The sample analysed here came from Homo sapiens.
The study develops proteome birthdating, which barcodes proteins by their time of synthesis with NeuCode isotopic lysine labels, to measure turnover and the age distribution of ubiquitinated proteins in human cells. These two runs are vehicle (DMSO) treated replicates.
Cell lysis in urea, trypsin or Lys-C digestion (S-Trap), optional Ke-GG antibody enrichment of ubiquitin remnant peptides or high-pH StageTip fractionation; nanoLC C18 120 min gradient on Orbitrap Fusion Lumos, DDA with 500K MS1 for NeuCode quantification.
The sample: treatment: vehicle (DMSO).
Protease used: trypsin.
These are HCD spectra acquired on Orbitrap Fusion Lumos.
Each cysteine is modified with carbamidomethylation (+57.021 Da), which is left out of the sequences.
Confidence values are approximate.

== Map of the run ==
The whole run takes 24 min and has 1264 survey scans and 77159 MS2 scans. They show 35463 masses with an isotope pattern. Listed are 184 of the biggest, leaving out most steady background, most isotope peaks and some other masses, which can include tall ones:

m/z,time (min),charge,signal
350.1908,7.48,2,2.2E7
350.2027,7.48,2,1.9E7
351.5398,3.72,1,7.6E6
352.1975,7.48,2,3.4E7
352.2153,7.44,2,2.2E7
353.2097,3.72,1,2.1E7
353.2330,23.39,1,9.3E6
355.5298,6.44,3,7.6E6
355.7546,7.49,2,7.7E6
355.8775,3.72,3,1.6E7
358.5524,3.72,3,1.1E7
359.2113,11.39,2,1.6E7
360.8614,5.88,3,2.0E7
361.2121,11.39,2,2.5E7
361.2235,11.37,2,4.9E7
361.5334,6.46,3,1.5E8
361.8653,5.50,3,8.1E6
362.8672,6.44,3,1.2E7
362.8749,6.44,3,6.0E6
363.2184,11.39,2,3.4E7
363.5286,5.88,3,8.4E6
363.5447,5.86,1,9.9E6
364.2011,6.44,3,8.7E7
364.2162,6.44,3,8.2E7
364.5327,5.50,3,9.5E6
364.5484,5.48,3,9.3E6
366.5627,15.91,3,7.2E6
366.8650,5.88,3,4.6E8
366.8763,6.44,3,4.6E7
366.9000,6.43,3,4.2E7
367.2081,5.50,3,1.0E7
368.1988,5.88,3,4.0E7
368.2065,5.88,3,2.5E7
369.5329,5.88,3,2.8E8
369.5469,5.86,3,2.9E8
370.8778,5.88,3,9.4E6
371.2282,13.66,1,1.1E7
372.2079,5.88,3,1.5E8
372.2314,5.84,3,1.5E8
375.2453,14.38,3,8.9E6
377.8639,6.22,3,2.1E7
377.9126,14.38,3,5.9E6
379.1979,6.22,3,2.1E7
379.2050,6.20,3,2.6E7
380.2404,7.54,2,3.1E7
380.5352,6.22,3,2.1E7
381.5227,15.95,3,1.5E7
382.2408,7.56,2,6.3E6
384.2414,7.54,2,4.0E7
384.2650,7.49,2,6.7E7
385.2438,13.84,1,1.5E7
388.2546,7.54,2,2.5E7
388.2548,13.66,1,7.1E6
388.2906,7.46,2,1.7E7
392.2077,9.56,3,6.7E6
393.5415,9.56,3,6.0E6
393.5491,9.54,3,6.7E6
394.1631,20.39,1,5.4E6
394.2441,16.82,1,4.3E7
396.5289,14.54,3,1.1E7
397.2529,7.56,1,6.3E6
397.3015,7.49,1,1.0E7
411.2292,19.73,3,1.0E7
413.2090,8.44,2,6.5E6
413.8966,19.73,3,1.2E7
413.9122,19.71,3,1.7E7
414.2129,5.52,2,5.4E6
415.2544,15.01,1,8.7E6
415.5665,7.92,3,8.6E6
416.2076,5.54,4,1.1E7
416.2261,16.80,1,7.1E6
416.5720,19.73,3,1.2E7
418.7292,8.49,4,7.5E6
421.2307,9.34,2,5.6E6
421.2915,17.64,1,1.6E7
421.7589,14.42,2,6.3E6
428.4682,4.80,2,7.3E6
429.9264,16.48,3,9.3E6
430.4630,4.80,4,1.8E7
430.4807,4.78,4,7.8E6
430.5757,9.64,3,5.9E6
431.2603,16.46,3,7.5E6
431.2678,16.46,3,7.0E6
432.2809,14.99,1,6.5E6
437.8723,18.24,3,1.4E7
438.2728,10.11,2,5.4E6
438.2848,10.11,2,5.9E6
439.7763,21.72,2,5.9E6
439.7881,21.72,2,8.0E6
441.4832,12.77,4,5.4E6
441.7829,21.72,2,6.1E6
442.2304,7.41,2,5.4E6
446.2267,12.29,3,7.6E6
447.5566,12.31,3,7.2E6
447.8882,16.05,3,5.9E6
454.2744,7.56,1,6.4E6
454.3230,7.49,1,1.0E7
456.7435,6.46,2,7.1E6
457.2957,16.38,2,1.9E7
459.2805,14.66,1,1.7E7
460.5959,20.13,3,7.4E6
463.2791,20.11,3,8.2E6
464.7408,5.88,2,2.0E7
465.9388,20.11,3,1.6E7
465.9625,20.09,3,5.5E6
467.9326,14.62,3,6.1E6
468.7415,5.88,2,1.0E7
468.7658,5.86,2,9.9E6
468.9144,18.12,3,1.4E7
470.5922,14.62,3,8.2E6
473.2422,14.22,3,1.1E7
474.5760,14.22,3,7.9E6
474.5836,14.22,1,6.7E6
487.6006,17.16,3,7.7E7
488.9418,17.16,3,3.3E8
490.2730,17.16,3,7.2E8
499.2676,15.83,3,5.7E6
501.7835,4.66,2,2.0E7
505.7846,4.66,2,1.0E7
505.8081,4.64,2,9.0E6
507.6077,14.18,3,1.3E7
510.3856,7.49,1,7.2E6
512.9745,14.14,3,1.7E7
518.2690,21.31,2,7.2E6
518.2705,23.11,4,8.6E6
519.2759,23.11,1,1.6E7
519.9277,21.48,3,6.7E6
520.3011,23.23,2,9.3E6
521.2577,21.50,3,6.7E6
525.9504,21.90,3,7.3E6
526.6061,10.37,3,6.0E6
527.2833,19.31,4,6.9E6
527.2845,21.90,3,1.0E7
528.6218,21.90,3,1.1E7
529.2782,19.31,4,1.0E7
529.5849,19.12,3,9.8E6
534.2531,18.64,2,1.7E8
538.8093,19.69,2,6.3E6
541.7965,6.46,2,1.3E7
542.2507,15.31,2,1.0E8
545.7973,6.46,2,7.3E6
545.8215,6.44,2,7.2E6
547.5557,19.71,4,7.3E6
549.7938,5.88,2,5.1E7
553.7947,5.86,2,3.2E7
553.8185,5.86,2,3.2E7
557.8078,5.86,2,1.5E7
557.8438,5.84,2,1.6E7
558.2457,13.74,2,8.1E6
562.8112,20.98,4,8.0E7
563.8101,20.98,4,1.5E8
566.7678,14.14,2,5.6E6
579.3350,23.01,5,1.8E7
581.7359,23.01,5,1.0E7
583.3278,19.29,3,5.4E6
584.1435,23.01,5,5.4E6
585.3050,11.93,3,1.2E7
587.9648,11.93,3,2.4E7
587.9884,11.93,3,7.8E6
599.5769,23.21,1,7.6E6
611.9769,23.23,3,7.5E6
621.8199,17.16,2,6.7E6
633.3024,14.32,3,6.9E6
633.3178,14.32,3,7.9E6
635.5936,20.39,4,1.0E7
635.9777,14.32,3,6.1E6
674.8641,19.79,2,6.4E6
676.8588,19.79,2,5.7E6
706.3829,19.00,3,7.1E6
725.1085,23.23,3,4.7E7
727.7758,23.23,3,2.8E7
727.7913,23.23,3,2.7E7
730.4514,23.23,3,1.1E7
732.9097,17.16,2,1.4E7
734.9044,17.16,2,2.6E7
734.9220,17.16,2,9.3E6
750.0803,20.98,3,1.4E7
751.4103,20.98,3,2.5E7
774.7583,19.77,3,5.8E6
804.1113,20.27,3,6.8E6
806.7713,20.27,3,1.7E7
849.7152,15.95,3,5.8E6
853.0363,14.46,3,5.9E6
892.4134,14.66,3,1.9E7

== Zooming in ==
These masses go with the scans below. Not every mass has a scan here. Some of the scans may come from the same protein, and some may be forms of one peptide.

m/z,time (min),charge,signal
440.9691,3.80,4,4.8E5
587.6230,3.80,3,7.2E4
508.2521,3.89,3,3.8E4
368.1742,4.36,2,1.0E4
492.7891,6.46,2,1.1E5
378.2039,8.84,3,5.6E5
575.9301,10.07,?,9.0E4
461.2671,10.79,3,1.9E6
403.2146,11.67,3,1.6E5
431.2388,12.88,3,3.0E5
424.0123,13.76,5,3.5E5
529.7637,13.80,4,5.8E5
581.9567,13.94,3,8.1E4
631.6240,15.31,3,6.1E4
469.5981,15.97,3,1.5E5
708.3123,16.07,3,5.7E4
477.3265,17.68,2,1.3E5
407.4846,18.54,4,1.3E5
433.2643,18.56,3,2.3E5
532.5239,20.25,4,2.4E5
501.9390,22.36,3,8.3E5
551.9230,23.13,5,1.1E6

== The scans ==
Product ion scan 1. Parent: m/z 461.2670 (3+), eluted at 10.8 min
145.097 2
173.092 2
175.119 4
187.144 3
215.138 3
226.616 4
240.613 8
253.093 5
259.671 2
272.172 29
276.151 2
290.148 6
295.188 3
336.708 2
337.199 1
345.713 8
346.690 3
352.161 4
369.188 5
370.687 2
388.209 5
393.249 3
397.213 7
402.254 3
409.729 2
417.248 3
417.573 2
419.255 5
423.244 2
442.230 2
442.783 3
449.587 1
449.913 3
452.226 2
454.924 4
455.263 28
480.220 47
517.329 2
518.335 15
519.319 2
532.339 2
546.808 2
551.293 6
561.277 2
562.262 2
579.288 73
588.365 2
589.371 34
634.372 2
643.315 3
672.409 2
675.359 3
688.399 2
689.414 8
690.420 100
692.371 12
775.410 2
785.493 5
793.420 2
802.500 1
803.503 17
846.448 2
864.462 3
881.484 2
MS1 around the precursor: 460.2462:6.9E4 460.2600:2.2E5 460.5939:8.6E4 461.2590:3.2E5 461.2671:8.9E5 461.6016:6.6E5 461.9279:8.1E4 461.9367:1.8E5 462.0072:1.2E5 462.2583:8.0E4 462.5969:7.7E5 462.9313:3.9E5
First choice: unassigned

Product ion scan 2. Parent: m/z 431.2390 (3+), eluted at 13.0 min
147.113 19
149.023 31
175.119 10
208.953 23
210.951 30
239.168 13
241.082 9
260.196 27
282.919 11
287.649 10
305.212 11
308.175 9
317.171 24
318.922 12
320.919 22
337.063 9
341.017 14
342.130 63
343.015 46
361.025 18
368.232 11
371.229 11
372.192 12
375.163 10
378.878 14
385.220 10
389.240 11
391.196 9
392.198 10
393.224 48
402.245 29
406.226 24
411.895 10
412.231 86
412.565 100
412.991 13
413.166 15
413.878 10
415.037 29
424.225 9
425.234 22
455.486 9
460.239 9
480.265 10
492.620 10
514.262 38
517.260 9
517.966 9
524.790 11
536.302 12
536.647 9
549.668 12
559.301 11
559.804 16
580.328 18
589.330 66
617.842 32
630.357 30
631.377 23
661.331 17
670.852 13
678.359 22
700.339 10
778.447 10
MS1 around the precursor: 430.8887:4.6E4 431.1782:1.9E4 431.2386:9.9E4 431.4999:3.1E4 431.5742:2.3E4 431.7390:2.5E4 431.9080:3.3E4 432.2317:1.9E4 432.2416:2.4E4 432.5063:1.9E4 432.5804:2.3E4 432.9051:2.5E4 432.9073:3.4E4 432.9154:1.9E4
First choice: VREEFK[+114.0429]ELK
P(correct): 90%
Labelled peaks: 147.11 (y1), 260.20 (y2), 389.24 (y3), 631.38 (y4), 778.45 (y5), 385.22 (b3), 514.26 (b4), 661.33 (b5), 371.23 (y3-18), 425.23 (prec-18^3)

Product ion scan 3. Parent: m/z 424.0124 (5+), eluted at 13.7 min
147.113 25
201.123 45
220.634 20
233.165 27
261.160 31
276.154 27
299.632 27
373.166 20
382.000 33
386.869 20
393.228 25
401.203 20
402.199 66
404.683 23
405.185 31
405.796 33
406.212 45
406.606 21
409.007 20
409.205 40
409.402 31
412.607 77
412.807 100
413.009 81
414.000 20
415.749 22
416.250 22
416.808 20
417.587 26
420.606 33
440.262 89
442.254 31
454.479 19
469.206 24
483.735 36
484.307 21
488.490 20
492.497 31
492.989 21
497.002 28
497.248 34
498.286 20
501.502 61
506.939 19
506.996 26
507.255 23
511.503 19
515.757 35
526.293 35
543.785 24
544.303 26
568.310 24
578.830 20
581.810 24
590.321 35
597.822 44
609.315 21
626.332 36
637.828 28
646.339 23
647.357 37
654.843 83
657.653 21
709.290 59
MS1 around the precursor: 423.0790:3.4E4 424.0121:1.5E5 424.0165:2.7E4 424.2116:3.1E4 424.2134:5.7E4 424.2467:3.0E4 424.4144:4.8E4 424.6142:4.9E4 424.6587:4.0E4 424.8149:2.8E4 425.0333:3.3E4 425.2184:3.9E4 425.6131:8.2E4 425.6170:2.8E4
First choice: AQHEDQVEQYK[+114.0429]KELEK
P(correct): 45%
Also possible: AQHEDQVEQYKK[+114.0429]ELEK - 35%; AQHEDQVEQYKKELEK[+114.0429] - 10%
Localization is not certain.
Labelled peaks (first sequence): 147.11 (y1), 276.15 (y2), 526.29 (y7^2), 590.32 (y8^2), 654.84 (y9^2), 709.29 (b6), 404.68 (b7^2), 469.21 (b8^2), 581.81 (y8-17^2), 420.61 (prec-17^5)

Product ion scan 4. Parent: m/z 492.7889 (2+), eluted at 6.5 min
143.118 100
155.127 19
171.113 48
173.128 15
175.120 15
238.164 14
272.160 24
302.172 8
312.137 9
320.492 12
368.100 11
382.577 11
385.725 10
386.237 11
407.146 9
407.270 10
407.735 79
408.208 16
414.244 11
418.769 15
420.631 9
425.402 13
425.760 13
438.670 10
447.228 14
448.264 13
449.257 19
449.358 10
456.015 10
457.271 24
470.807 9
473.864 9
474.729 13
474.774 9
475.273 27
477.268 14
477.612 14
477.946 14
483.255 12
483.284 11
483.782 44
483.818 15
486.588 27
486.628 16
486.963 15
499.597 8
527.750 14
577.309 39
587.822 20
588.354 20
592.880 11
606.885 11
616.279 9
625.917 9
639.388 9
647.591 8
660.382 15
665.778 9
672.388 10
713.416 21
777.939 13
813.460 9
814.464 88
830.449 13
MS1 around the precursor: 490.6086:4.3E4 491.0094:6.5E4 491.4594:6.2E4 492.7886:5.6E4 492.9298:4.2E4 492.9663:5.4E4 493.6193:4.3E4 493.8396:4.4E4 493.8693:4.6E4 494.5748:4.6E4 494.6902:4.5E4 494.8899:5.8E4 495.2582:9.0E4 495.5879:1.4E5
First choice: AVTK[+8.0142]YTSAK[+8.0142]
P(correct): 99%
Labelled peaks: 155.13 (y1), 414.24 (y4), 577.31 (y5), 713.42 (y6), 814.46 (y7), 407.74 (y7^2), 457.27 (y8^2), 171.11 (b2), 272.16 (b3), 830.45 (b8), 448.26 (y8-18^2), 143.12 (a2), 483.78 (prec-18^2), 238.16 (TK[+8.0142] internal)

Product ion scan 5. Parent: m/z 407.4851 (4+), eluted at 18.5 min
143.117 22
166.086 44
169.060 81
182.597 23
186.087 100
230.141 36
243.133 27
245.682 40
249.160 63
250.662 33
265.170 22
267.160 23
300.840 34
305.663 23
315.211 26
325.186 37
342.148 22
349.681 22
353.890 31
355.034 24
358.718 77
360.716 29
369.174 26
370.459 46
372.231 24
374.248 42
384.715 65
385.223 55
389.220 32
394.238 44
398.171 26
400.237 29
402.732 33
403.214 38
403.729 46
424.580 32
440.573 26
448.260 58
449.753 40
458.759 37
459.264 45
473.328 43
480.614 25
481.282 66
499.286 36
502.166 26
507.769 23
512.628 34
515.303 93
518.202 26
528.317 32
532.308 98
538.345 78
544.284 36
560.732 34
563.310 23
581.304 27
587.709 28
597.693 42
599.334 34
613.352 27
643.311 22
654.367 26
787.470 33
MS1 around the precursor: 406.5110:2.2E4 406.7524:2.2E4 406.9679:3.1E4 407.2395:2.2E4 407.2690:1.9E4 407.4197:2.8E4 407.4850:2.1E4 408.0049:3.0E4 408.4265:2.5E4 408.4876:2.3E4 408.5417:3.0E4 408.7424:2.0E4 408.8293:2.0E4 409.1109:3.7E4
First choice: GQVAK[+114.0429]LEAALGEAKK
P(correct): 99%
Labelled peaks: 532.31 (y5), 358.72 (y7^2), 787.47 (y8), 394.24 (y8^2), 458.76 (y9^2), 515.30 (y10^2), 424.58 (y11^3), 448.26 (y12^3), 481.28 (y13^3), 186.09 (b2), 449.75 (y9-18^2), 169.06 (b2-17), 581.30 (b5-17)

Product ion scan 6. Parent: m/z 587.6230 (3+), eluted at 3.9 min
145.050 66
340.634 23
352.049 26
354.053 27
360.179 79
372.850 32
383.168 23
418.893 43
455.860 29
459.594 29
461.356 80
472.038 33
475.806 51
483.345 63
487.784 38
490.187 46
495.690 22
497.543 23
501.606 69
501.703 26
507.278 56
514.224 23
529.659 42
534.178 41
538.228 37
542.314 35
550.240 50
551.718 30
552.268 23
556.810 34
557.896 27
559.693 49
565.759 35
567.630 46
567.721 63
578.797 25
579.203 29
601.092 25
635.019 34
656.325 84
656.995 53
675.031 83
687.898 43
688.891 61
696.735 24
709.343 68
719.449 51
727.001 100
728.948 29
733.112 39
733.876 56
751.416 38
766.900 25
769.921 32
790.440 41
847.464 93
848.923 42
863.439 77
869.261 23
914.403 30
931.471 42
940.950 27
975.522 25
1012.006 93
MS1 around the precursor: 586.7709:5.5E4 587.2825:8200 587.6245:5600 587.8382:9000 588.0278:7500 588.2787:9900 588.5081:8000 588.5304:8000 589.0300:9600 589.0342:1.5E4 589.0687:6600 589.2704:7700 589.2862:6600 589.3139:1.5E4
First choice: ASSHSSQTQGGGSVTK[+114.0429]K
P(correct): 50%
Also possible: ASSHSSQTQGGGSVTKK[+114.0429] - 40%
Localization is not certain.
Labelled peaks (first sequence): 790.44 (y7), 847.46 (y8), 975.52 (y9), 383.17 (b4), 914.40 (b9)

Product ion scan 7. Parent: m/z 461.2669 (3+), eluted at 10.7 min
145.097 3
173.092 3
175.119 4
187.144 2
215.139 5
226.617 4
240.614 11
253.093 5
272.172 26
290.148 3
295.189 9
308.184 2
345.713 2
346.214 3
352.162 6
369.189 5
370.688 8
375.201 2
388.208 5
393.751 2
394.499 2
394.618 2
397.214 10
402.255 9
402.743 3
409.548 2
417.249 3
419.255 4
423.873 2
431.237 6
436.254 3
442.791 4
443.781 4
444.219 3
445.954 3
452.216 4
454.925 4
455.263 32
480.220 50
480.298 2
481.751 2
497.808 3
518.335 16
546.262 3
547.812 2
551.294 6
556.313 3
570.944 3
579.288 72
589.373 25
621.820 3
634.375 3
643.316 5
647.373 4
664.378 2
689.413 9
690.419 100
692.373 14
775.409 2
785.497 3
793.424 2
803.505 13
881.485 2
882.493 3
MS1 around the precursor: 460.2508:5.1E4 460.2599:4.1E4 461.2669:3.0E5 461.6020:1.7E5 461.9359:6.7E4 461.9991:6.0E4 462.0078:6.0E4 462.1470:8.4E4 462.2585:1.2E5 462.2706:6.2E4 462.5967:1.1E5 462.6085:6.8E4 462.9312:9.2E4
First choice: no reliable match

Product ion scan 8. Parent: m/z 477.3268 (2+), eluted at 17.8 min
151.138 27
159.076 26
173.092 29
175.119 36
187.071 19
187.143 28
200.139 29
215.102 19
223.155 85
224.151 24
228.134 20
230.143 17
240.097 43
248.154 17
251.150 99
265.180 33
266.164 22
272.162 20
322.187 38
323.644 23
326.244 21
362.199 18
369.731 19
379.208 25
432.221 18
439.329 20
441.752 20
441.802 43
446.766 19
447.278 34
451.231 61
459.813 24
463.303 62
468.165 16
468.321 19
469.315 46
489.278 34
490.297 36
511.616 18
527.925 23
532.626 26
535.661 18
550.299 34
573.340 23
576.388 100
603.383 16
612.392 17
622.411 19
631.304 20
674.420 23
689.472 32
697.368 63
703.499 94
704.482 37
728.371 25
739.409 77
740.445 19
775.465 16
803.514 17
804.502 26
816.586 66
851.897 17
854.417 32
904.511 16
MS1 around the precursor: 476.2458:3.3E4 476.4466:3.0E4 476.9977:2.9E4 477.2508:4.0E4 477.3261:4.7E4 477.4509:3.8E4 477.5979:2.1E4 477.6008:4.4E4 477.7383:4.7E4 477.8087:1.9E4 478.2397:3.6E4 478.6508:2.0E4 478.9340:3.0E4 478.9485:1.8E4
First choice: HLIVLINK[+4.0251]
P(correct): 99%
Labelled peaks: 151.14 (y1), 265.18 (y2), 703.50 (y6), 816.59 (y7), 251.15 (b2), 463.30 (b4), 576.39 (b5), 689.47 (b6), 803.51 (b7), 248.15 (y2-17), 223.16 (a2), 468.32 (prec-18^2), 326.24 (LIV internal), 439.33 (LIVL internal)

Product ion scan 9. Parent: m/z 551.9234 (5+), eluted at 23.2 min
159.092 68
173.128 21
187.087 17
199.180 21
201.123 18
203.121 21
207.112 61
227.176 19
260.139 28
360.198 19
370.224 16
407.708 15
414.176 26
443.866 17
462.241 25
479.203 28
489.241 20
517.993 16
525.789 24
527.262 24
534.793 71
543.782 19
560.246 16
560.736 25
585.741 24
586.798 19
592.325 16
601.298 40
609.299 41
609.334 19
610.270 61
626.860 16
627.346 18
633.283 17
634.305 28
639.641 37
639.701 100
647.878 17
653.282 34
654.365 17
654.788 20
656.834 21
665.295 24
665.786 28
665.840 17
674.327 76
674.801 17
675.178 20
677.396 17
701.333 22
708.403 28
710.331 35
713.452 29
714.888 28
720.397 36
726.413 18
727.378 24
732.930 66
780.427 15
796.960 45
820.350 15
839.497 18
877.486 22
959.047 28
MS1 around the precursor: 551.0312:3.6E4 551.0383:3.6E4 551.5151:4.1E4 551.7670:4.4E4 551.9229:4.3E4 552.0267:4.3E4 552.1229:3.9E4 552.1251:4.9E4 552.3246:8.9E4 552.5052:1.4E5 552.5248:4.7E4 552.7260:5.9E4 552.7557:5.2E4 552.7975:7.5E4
First choice: VTIAQGGVLPNIQAVLLPK[+114.0429]KTESHK
P(correct): 65%
Also possible: VTIAQGGVLPNIQAVLLPKK[+114.0429]TESHK - 20%
Localization is not certain.
Labelled peaks (first sequence): 601.30 (y5), 534.79 (y8^2), 647.88 (y10^2), 732.93 (y12^2), 796.96 (y13^2), 959.05 (y16^2), 639.70 (y16^3), 677.40 (y17^3), 201.12 (b2), 627.35 (b7), 726.41 (b8), 839.50 (b9), 525.79 (y8-18^2), 609.33 (b7-18), 708.40 (b8-18), 173.13 (a2)

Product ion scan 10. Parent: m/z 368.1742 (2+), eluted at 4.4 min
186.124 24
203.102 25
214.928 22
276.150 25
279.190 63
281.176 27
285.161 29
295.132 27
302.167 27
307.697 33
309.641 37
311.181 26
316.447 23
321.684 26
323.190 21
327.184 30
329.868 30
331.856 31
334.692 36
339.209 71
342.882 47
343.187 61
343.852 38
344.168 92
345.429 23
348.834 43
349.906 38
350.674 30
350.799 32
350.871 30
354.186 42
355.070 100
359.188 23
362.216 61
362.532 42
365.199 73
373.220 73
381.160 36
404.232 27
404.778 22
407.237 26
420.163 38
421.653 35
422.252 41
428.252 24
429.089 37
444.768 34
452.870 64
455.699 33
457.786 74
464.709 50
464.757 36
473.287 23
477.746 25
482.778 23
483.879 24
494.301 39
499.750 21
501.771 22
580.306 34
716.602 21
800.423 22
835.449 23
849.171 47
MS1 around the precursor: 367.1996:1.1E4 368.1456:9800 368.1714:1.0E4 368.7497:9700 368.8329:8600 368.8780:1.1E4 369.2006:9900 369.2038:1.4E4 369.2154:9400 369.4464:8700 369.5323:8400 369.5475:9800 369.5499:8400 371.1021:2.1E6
First choice: not identified

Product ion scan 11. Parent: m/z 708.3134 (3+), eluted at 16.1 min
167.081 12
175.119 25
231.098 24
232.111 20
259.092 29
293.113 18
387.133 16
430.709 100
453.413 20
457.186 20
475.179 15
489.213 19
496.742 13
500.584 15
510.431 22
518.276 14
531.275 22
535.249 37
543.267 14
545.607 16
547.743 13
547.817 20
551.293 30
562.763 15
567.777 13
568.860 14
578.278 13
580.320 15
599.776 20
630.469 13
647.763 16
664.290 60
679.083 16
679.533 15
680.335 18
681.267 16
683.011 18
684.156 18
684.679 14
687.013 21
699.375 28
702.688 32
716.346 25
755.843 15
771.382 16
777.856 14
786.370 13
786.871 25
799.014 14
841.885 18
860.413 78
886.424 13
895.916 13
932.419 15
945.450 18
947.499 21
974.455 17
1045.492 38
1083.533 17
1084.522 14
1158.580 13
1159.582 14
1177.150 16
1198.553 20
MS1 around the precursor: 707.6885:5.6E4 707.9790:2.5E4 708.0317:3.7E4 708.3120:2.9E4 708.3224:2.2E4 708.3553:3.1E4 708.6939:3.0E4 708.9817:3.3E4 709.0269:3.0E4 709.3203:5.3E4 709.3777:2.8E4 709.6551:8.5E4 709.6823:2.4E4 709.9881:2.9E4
First choice: EEYEMK[+114.0429]DPTNGYYNVR isolated at M+1
P(correct): 65%
Labelled peaks: 175.12 (y1), 551.29 (y4), 771.38 (y6), 1083.53 (y9), 1198.55 (y10), 599.78 (y10^2), 786.37 (y12^2), 932.42 (y14^2), 259.09 (b2), 777.86 (y12-17^2), 841.89 (y13-18^2), 231.10 (a2), 786.87 (y12^2 isotope)

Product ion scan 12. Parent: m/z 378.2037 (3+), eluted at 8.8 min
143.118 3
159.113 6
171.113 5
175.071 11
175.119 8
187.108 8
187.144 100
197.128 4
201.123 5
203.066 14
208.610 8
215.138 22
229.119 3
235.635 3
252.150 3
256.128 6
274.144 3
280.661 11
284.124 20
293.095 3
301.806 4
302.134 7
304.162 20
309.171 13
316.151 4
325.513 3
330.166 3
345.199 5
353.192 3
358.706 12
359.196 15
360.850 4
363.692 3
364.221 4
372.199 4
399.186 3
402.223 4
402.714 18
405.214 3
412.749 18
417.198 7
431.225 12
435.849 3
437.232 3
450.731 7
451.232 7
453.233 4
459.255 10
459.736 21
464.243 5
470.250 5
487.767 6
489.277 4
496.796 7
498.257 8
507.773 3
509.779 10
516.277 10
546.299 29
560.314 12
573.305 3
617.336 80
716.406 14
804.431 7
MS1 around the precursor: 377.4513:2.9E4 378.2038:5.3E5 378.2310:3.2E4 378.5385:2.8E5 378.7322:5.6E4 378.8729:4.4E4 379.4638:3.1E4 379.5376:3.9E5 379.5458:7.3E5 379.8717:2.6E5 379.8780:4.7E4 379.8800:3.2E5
First choice: TLDSVAK[+114.0429]ER
P(correct): 99%
Labelled peaks: 175.12 (y1), 304.16 (y2), 546.30 (y3), 617.34 (y4), 309.17 (y4^2), 716.41 (y5), 358.71 (y5^2), 402.22 (y6^2), 459.74 (y7^2), 516.28 (y8^2), 215.14 (b2), 330.17 (b3), 417.20 (b4), 450.73 (y7-18^2), 197.13 (b2-18), 399.19 (b4-18), 498.26 (b5-18), 187.14 (a2), 372.20 (prec-18^3), 143.12 (VA-28 internal), 159.11 (SV-28 internal), 171.11 (VA internal), 175.07 (DS-28 internal), 187.11 (SV internal), 201.12 (LD-28 internal), 203.07 (DS internal), 229.12 (LD internal), 284.12 (DSV-18 internal), 302.13 (DSV internal), 316.15 (LDS internal), 451.23 (y7-18^2 isotope)

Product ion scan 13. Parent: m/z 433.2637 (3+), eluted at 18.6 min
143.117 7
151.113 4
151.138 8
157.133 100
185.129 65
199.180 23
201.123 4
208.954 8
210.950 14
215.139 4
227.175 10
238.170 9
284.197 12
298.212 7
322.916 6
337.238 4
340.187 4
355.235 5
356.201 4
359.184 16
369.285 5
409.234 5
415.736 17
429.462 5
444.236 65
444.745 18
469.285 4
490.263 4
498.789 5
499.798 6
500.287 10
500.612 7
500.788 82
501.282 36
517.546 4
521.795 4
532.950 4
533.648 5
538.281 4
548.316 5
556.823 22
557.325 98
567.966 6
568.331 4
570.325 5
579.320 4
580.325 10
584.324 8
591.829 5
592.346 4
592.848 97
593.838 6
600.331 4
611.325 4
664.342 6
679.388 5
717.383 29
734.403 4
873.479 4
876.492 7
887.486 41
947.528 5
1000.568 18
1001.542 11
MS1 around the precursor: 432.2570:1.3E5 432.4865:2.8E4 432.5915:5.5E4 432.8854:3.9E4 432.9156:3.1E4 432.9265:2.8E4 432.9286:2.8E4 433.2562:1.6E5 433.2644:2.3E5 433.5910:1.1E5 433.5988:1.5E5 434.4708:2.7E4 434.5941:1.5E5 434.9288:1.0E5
First choice: LAILGIHNEVSK[+4.0251]
P(correct): 99%
Labelled peaks: 151.14 (y1), 238.17 (y2), 337.24 (y3), 580.33 (y5), 717.38 (y6), 415.74 (y7^2), 887.49 (y8), 1000.57 (y9), 500.79 (y9^2), 557.33 (y10^2), 592.85 (y11^2), 185.13 (b2), 298.21 (b3), 157.13 (a2), 199.18 (IL-28 internal), 227.18 (IL internal), 284.20 (ILG internal), 355.24 (AILG internal)

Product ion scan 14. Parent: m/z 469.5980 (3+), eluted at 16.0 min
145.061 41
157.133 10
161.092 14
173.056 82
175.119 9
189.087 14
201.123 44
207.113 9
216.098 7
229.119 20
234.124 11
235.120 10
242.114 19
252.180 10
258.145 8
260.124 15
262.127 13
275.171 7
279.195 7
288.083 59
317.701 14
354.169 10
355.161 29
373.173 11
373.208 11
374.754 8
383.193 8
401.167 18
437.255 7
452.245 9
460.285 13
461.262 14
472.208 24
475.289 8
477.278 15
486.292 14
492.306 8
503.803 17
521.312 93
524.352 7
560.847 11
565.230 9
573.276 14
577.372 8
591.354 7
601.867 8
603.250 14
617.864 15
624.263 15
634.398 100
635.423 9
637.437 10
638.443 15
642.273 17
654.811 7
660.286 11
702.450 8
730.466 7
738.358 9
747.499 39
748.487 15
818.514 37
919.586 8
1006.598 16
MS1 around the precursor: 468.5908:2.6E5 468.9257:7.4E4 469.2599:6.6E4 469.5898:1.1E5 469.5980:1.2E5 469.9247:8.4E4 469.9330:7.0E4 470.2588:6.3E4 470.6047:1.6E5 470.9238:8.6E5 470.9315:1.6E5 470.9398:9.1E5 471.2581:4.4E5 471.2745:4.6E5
First choice: no reliable match

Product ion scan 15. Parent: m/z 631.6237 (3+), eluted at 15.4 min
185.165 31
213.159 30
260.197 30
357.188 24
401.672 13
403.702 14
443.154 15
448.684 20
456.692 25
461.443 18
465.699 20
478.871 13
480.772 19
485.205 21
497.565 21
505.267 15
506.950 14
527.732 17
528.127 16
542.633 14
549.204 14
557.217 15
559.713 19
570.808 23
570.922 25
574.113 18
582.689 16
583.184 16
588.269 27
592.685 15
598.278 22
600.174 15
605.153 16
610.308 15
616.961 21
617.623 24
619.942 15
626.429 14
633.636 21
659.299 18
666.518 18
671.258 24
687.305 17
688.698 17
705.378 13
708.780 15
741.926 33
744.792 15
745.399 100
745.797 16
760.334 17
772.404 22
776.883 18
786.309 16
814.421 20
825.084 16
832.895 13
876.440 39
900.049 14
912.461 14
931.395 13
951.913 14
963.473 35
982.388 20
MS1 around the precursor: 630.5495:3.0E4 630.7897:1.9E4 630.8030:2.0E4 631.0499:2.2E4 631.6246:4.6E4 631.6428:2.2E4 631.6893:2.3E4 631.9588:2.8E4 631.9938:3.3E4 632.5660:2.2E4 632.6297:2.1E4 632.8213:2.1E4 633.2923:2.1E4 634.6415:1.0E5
First choice: NK[+114.0429]SNEDQSMGNWQIK
P(correct): 99%
Labelled peaks: 260.20 (y2), 745.40 (y6), 876.44 (y7), 963.47 (y8), 357.19 (b2), 687.31 (b5), 401.67 (b6^2), 465.70 (b7^2), 659.30 (y11-18^2), 760.33 (y13-17^2), 456.69 (b7-18^2), 744.79 (b12-17^2)

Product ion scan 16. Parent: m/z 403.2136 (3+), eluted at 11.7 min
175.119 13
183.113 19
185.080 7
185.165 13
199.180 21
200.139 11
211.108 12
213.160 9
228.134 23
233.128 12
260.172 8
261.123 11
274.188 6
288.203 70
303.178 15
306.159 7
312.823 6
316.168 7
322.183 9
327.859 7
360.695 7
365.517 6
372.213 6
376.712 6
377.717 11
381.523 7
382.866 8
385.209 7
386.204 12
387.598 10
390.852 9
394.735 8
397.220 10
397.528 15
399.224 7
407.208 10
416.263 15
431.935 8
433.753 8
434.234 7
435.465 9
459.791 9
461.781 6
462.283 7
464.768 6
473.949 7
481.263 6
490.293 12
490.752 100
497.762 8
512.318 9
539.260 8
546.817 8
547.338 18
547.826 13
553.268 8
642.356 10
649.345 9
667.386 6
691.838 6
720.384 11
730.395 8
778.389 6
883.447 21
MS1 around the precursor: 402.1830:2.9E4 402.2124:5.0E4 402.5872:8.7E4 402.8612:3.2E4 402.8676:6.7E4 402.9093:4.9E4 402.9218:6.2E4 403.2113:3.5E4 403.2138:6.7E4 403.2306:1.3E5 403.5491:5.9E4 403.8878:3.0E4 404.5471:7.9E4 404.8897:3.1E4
First choice: LNPYAK[+114.0429]TMR
P(correct): 99%
Labelled peaks: 175.12 (y1), 306.16 (y2), 407.21 (y3), 649.35 (y4), 720.38 (y5), 360.70 (y5^2), 883.45 (y6), 490.75 (y7^2), 365.52 (y8^3), 228.13 (b2), 316.17 (y4-18^2), 539.26 (y8-17^2), 211.11 (b2-17), 200.14 (a2)

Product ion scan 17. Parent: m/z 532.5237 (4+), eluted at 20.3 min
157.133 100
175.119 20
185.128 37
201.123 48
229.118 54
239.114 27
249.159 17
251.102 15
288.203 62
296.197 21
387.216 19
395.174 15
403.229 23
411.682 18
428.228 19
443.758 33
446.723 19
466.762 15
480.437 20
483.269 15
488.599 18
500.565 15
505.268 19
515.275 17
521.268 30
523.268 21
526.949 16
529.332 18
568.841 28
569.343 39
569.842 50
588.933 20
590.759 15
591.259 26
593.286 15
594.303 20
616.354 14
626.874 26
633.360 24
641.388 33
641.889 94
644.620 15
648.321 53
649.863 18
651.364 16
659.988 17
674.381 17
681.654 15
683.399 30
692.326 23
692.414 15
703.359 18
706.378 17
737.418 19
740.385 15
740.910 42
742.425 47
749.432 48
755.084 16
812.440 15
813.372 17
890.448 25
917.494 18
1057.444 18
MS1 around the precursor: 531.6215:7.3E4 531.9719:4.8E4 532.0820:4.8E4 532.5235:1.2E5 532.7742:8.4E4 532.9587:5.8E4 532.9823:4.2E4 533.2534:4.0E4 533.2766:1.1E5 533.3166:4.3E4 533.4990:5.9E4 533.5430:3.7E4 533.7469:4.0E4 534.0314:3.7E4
First choice: AIYSSFKDDVDLK[+114.0429]QDLR
P(correct): 90%
Labelled peaks: 175.12 (y1), 288.20 (y2), 403.23 (y3), 387.22 (y5^2), 443.76 (y6^2), 890.45 (y14^2), 648.32 (y15^3), 185.13 (b2), 157.13 (a2)

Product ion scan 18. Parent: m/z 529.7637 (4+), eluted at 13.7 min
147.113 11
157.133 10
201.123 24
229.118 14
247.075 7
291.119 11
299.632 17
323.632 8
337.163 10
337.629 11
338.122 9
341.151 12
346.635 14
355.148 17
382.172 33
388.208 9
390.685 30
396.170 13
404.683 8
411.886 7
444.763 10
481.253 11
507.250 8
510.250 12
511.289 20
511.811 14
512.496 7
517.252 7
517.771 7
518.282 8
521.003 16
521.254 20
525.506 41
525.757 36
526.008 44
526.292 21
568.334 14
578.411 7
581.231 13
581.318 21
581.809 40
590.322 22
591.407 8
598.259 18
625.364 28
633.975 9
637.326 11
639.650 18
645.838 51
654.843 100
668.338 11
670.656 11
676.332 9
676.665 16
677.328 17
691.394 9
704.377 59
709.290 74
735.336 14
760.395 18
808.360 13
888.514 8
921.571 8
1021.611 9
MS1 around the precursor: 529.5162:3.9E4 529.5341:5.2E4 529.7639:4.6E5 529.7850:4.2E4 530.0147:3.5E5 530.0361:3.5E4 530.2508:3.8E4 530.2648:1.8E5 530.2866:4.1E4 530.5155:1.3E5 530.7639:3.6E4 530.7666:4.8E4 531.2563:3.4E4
First choice: AQHEDQVEQYK[+114.0429]KELEK
P(correct): 70%
Also possible: AQHEDQVEQYKK[+114.0429]ELEK - 25%
Localization is not certain.
Labelled peaks (first sequence): 147.11 (y1), 518.28 (y4), 888.51 (y6), 444.76 (y6^2), 526.29 (y7^2), 590.32 (y8^2), 654.84 (y9^2), 704.38 (y10^2), 639.65 (y14^3), 337.16 (b3), 581.23 (b5), 291.12 (b5^2), 709.29 (b6), 355.15 (b6^2), 808.36 (b7), 404.68 (b7^2), 581.32 (y8-18^2), 581.81 (y8-17^2), 645.84 (y9-18^2), 346.64 (b6-17^2), 396.17 (b7-17^2), 525.51 (prec-17^4), 201.12 (VE-28 internal), 229.12 (VE internal), 525.76 (prec-17^4 isotope), 526.01 (prec-17^4 2nd isotope)

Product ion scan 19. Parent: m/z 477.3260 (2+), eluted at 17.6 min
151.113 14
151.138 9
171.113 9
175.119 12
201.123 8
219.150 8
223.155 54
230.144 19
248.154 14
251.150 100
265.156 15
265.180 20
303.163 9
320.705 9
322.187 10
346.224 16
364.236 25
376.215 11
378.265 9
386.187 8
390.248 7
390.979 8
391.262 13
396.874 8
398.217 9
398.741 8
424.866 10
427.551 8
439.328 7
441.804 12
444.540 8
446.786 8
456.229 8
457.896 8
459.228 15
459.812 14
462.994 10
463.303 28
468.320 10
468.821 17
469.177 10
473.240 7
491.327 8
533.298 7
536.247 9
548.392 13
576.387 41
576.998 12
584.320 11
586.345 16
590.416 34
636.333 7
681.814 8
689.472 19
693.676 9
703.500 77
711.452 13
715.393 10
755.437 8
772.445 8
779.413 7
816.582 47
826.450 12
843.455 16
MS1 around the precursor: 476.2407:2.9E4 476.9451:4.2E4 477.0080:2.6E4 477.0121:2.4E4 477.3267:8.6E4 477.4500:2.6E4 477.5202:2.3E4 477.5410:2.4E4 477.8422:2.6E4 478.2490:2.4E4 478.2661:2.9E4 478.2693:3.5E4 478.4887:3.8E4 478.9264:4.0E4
The same precursor as scan 8 and at about the same time. Recurring here: that scan's b2, b4, b5, b6, y1, y2, y6 and y7.
First choice: HLIVLINK[+4.0251]
P(correct): 99%
Labelled peaks: 151.14 (y1), 265.18 (y2), 378.27 (y3), 590.42 (y5), 703.50 (y6), 816.58 (y7), 251.15 (b2), 364.24 (b3), 463.30 (b4), 576.39 (b5), 689.47 (b6), 248.15 (y2-17), 346.22 (b3-18), 223.16 (a2), 548.39 (a5), 468.32 (prec-18^2), 439.33 (LIVL internal)

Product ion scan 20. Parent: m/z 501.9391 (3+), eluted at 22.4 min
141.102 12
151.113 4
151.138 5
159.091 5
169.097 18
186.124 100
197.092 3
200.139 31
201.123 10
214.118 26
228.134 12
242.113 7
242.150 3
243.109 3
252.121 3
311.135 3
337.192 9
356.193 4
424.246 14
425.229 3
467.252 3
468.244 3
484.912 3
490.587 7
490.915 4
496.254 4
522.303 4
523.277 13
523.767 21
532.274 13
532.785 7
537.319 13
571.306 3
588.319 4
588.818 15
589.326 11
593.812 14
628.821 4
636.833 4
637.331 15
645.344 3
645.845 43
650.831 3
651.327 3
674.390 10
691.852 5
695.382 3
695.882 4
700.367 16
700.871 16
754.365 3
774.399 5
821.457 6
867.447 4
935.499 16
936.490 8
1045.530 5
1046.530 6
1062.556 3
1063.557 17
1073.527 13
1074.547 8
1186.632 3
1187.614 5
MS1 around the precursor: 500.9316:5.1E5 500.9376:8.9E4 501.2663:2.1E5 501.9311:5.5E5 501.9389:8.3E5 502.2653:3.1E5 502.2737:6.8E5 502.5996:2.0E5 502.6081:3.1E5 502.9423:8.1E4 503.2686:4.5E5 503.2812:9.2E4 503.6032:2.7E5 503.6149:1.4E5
First choice: NVNIQNFHISWK[+4.0251]
P(correct): 99%
Labelled peaks: 151.14 (y1), 424.25 (y3), 674.39 (y5), 821.46 (y6), 935.50 (y7), 1063.56 (y8), 588.82 (y9^2), 645.85 (y10^2), 695.38 (y11^2), 214.12 (b2), 1046.53 (y8-17), 523.28 (y8-18^2), 523.77 (y8-17^2), 636.83 (y10-18^2), 637.33 (y10-17^2), 197.09 (b2-17), 311.14 (b3-17), 186.12 (a2), 200.14 (NI-28 internal), 201.12 (IS internal), 228.13 (NI internal), 242.15 (IQ internal), 243.11 (QN internal), 356.19 (NIQ internal), 159.09 (imm(W)), 695.88 (y11^2 isotope)

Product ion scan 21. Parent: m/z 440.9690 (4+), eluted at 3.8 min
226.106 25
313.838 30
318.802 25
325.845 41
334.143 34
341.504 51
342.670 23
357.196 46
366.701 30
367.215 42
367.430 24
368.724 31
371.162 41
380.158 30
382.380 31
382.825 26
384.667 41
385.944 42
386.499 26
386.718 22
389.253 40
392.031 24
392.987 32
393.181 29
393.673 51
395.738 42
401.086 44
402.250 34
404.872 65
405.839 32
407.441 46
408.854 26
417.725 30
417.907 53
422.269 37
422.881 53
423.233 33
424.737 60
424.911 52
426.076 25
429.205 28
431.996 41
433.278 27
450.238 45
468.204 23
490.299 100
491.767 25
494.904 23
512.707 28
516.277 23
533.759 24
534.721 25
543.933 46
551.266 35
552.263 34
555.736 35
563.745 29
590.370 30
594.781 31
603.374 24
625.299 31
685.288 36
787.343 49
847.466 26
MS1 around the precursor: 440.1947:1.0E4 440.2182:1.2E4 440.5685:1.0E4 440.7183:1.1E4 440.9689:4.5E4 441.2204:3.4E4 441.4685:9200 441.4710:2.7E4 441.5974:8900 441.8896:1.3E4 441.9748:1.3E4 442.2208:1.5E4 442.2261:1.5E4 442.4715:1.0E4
First choice: ASSHSSQTQGGGSVTK[+114.0429]K
P(correct): 70%
Also possible: ASSHSSQTQGGGSVTKK[+114.0429] - 20%
Localization is not certain.
Labelled peaks (first sequence): 389.25 (y2), 490.30 (y3), 367.22 (y6^2), 847.47 (y8), 325.85 (y9^3), 685.29 (b7), 393.67 (b8^2), 386.72 (y7-18^2), 334.14 (b7-18^2), 384.67 (b8-18^2), 534.72 (b12-17^2)

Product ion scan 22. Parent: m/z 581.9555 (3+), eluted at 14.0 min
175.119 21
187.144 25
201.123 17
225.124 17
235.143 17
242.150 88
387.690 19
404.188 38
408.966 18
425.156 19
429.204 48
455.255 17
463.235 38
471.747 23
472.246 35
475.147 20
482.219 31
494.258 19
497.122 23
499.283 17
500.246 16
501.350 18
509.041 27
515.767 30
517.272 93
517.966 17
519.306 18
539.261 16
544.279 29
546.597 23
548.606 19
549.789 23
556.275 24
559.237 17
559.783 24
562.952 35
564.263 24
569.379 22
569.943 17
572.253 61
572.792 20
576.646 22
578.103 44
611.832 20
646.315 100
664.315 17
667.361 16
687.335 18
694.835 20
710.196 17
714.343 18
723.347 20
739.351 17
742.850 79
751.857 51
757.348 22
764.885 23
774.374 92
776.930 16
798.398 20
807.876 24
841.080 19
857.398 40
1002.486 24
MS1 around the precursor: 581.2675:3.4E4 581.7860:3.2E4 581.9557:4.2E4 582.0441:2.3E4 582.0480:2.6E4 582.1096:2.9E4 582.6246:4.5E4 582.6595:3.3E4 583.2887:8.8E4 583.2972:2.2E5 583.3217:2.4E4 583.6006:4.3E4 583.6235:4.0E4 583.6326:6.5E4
First choice: LQEK[+114.0429]EDLQELNDR
P(correct): 99%
Labelled peaks: 175.12 (y1), 404.19 (y3), 517.27 (y4), 646.32 (y5), 774.37 (y6), 387.69 (y6^2), 1002.49 (y8), 687.34 (y10^2), 751.86 (y11^2), 242.15 (b2), 857.40 (b6), 429.20 (b6^2), 500.25 (y4-17), 757.35 (y6-17), 742.85 (y11-18^2), 225.12 (b2-17)

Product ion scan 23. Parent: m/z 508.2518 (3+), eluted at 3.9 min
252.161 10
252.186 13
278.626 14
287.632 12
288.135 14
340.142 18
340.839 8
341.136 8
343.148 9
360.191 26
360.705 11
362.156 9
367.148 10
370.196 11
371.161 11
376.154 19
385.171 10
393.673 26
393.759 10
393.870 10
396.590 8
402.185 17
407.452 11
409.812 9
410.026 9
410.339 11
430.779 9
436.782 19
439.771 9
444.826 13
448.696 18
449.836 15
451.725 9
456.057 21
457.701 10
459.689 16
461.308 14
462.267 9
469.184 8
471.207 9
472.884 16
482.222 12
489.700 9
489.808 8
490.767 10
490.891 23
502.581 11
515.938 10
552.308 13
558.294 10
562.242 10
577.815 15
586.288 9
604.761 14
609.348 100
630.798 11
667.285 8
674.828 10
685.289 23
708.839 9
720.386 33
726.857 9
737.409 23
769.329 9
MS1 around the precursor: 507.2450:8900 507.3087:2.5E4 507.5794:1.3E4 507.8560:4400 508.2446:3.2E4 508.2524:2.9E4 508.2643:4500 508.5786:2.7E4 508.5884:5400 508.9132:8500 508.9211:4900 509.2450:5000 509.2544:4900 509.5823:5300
First choice: ASSHSSQTQGGGSVTK[+4.0251]
P(correct): 60%
Labelled peaks: 252.19 (y2), 609.35 (y7), 737.41 (y8), 685.29 (b7), 343.15 (b7^2), 393.67 (b8^2), 457.70 (b9^2), 720.39 (y8-17), 667.29 (b7-18), 448.70 (b9-18^2)

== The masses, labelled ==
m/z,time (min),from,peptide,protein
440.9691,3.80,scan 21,ASSHSSQTQGGGSVTK[+114.0429]K (site uncertain),LMNA
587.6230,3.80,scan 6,ASSHSSQTQGGGSVTK[+114.0429]K (site uncertain),LMNA
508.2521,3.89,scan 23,ASSHSSQTQGGGSVTK[+4.0251] (uncertain),"LMNA, if the peptide is right"
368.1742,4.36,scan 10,no label,-
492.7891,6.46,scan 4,AVTK[+8.0142]YTSAK[+8.0142],H2BC11 (or a close relative)
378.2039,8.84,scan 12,TLDSVAK[+114.0429]ER,LMNA
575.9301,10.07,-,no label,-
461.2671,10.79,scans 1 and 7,no label,-
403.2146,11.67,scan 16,LNPYAK[+114.0429]TMR,RPL4
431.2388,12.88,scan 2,VREEFK[+114.0429]ELK,LMNA
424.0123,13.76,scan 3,AQHEDQVEQYK[+114.0429]KELEK (site uncertain),LMNA
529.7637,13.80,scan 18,AQHEDQVEQYK[+114.0429]KELEK (site uncertain),LMNA
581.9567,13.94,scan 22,LQEK[+114.0429]EDLQELNDR,LMNA
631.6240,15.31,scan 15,NK[+114.0429]SNEDQSMGNWQIK,LMNA
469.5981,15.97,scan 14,no label,-
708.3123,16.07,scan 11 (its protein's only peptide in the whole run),EEYEMK[+114.0429]DPTNGYYNVR isolated at M+1 (uncertain),"KIRREL1, if the peptide is right (rests on one peptide)"
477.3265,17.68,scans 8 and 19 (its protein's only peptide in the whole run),HLIVLINK[+4.0251],GSPT2 (or a close relative) (rests on one peptide)
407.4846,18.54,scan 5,GQVAK[+114.0429]LEAALGEAKK,LMNA
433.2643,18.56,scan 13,LAILGIHNEVSK[+4.0251],ACTN1
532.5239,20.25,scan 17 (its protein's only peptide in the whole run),AIYSSFKDDVDLK[+114.0429]QDLR,KIRREL1 (rests on one peptide)
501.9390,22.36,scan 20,NVNIQNFHISWK[+4.0251],ACTN1
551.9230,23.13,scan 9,VTIAQGGVLPNIQAVLLPK[+114.0429]KTESHK (site uncertain),H2AC21 (or a close relative)

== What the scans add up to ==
- Scans 2, 3, 5, 6, 12, 15, 18, 21 and 22: 7 peptides of Prelamin-A/C (LMNA, P02545). These scans cover residues 29-41, 91-99, 109-117, 167-181, 250-265, 402-418 and 456-470 of its 664 residues. Scan 23 may belong here too.
- Scans 13 and 20: 2 peptides of Alpha-actinin-1 (ACTN1, P12814). These scans cover residues 163-174 and 566-577 of its 892 residues.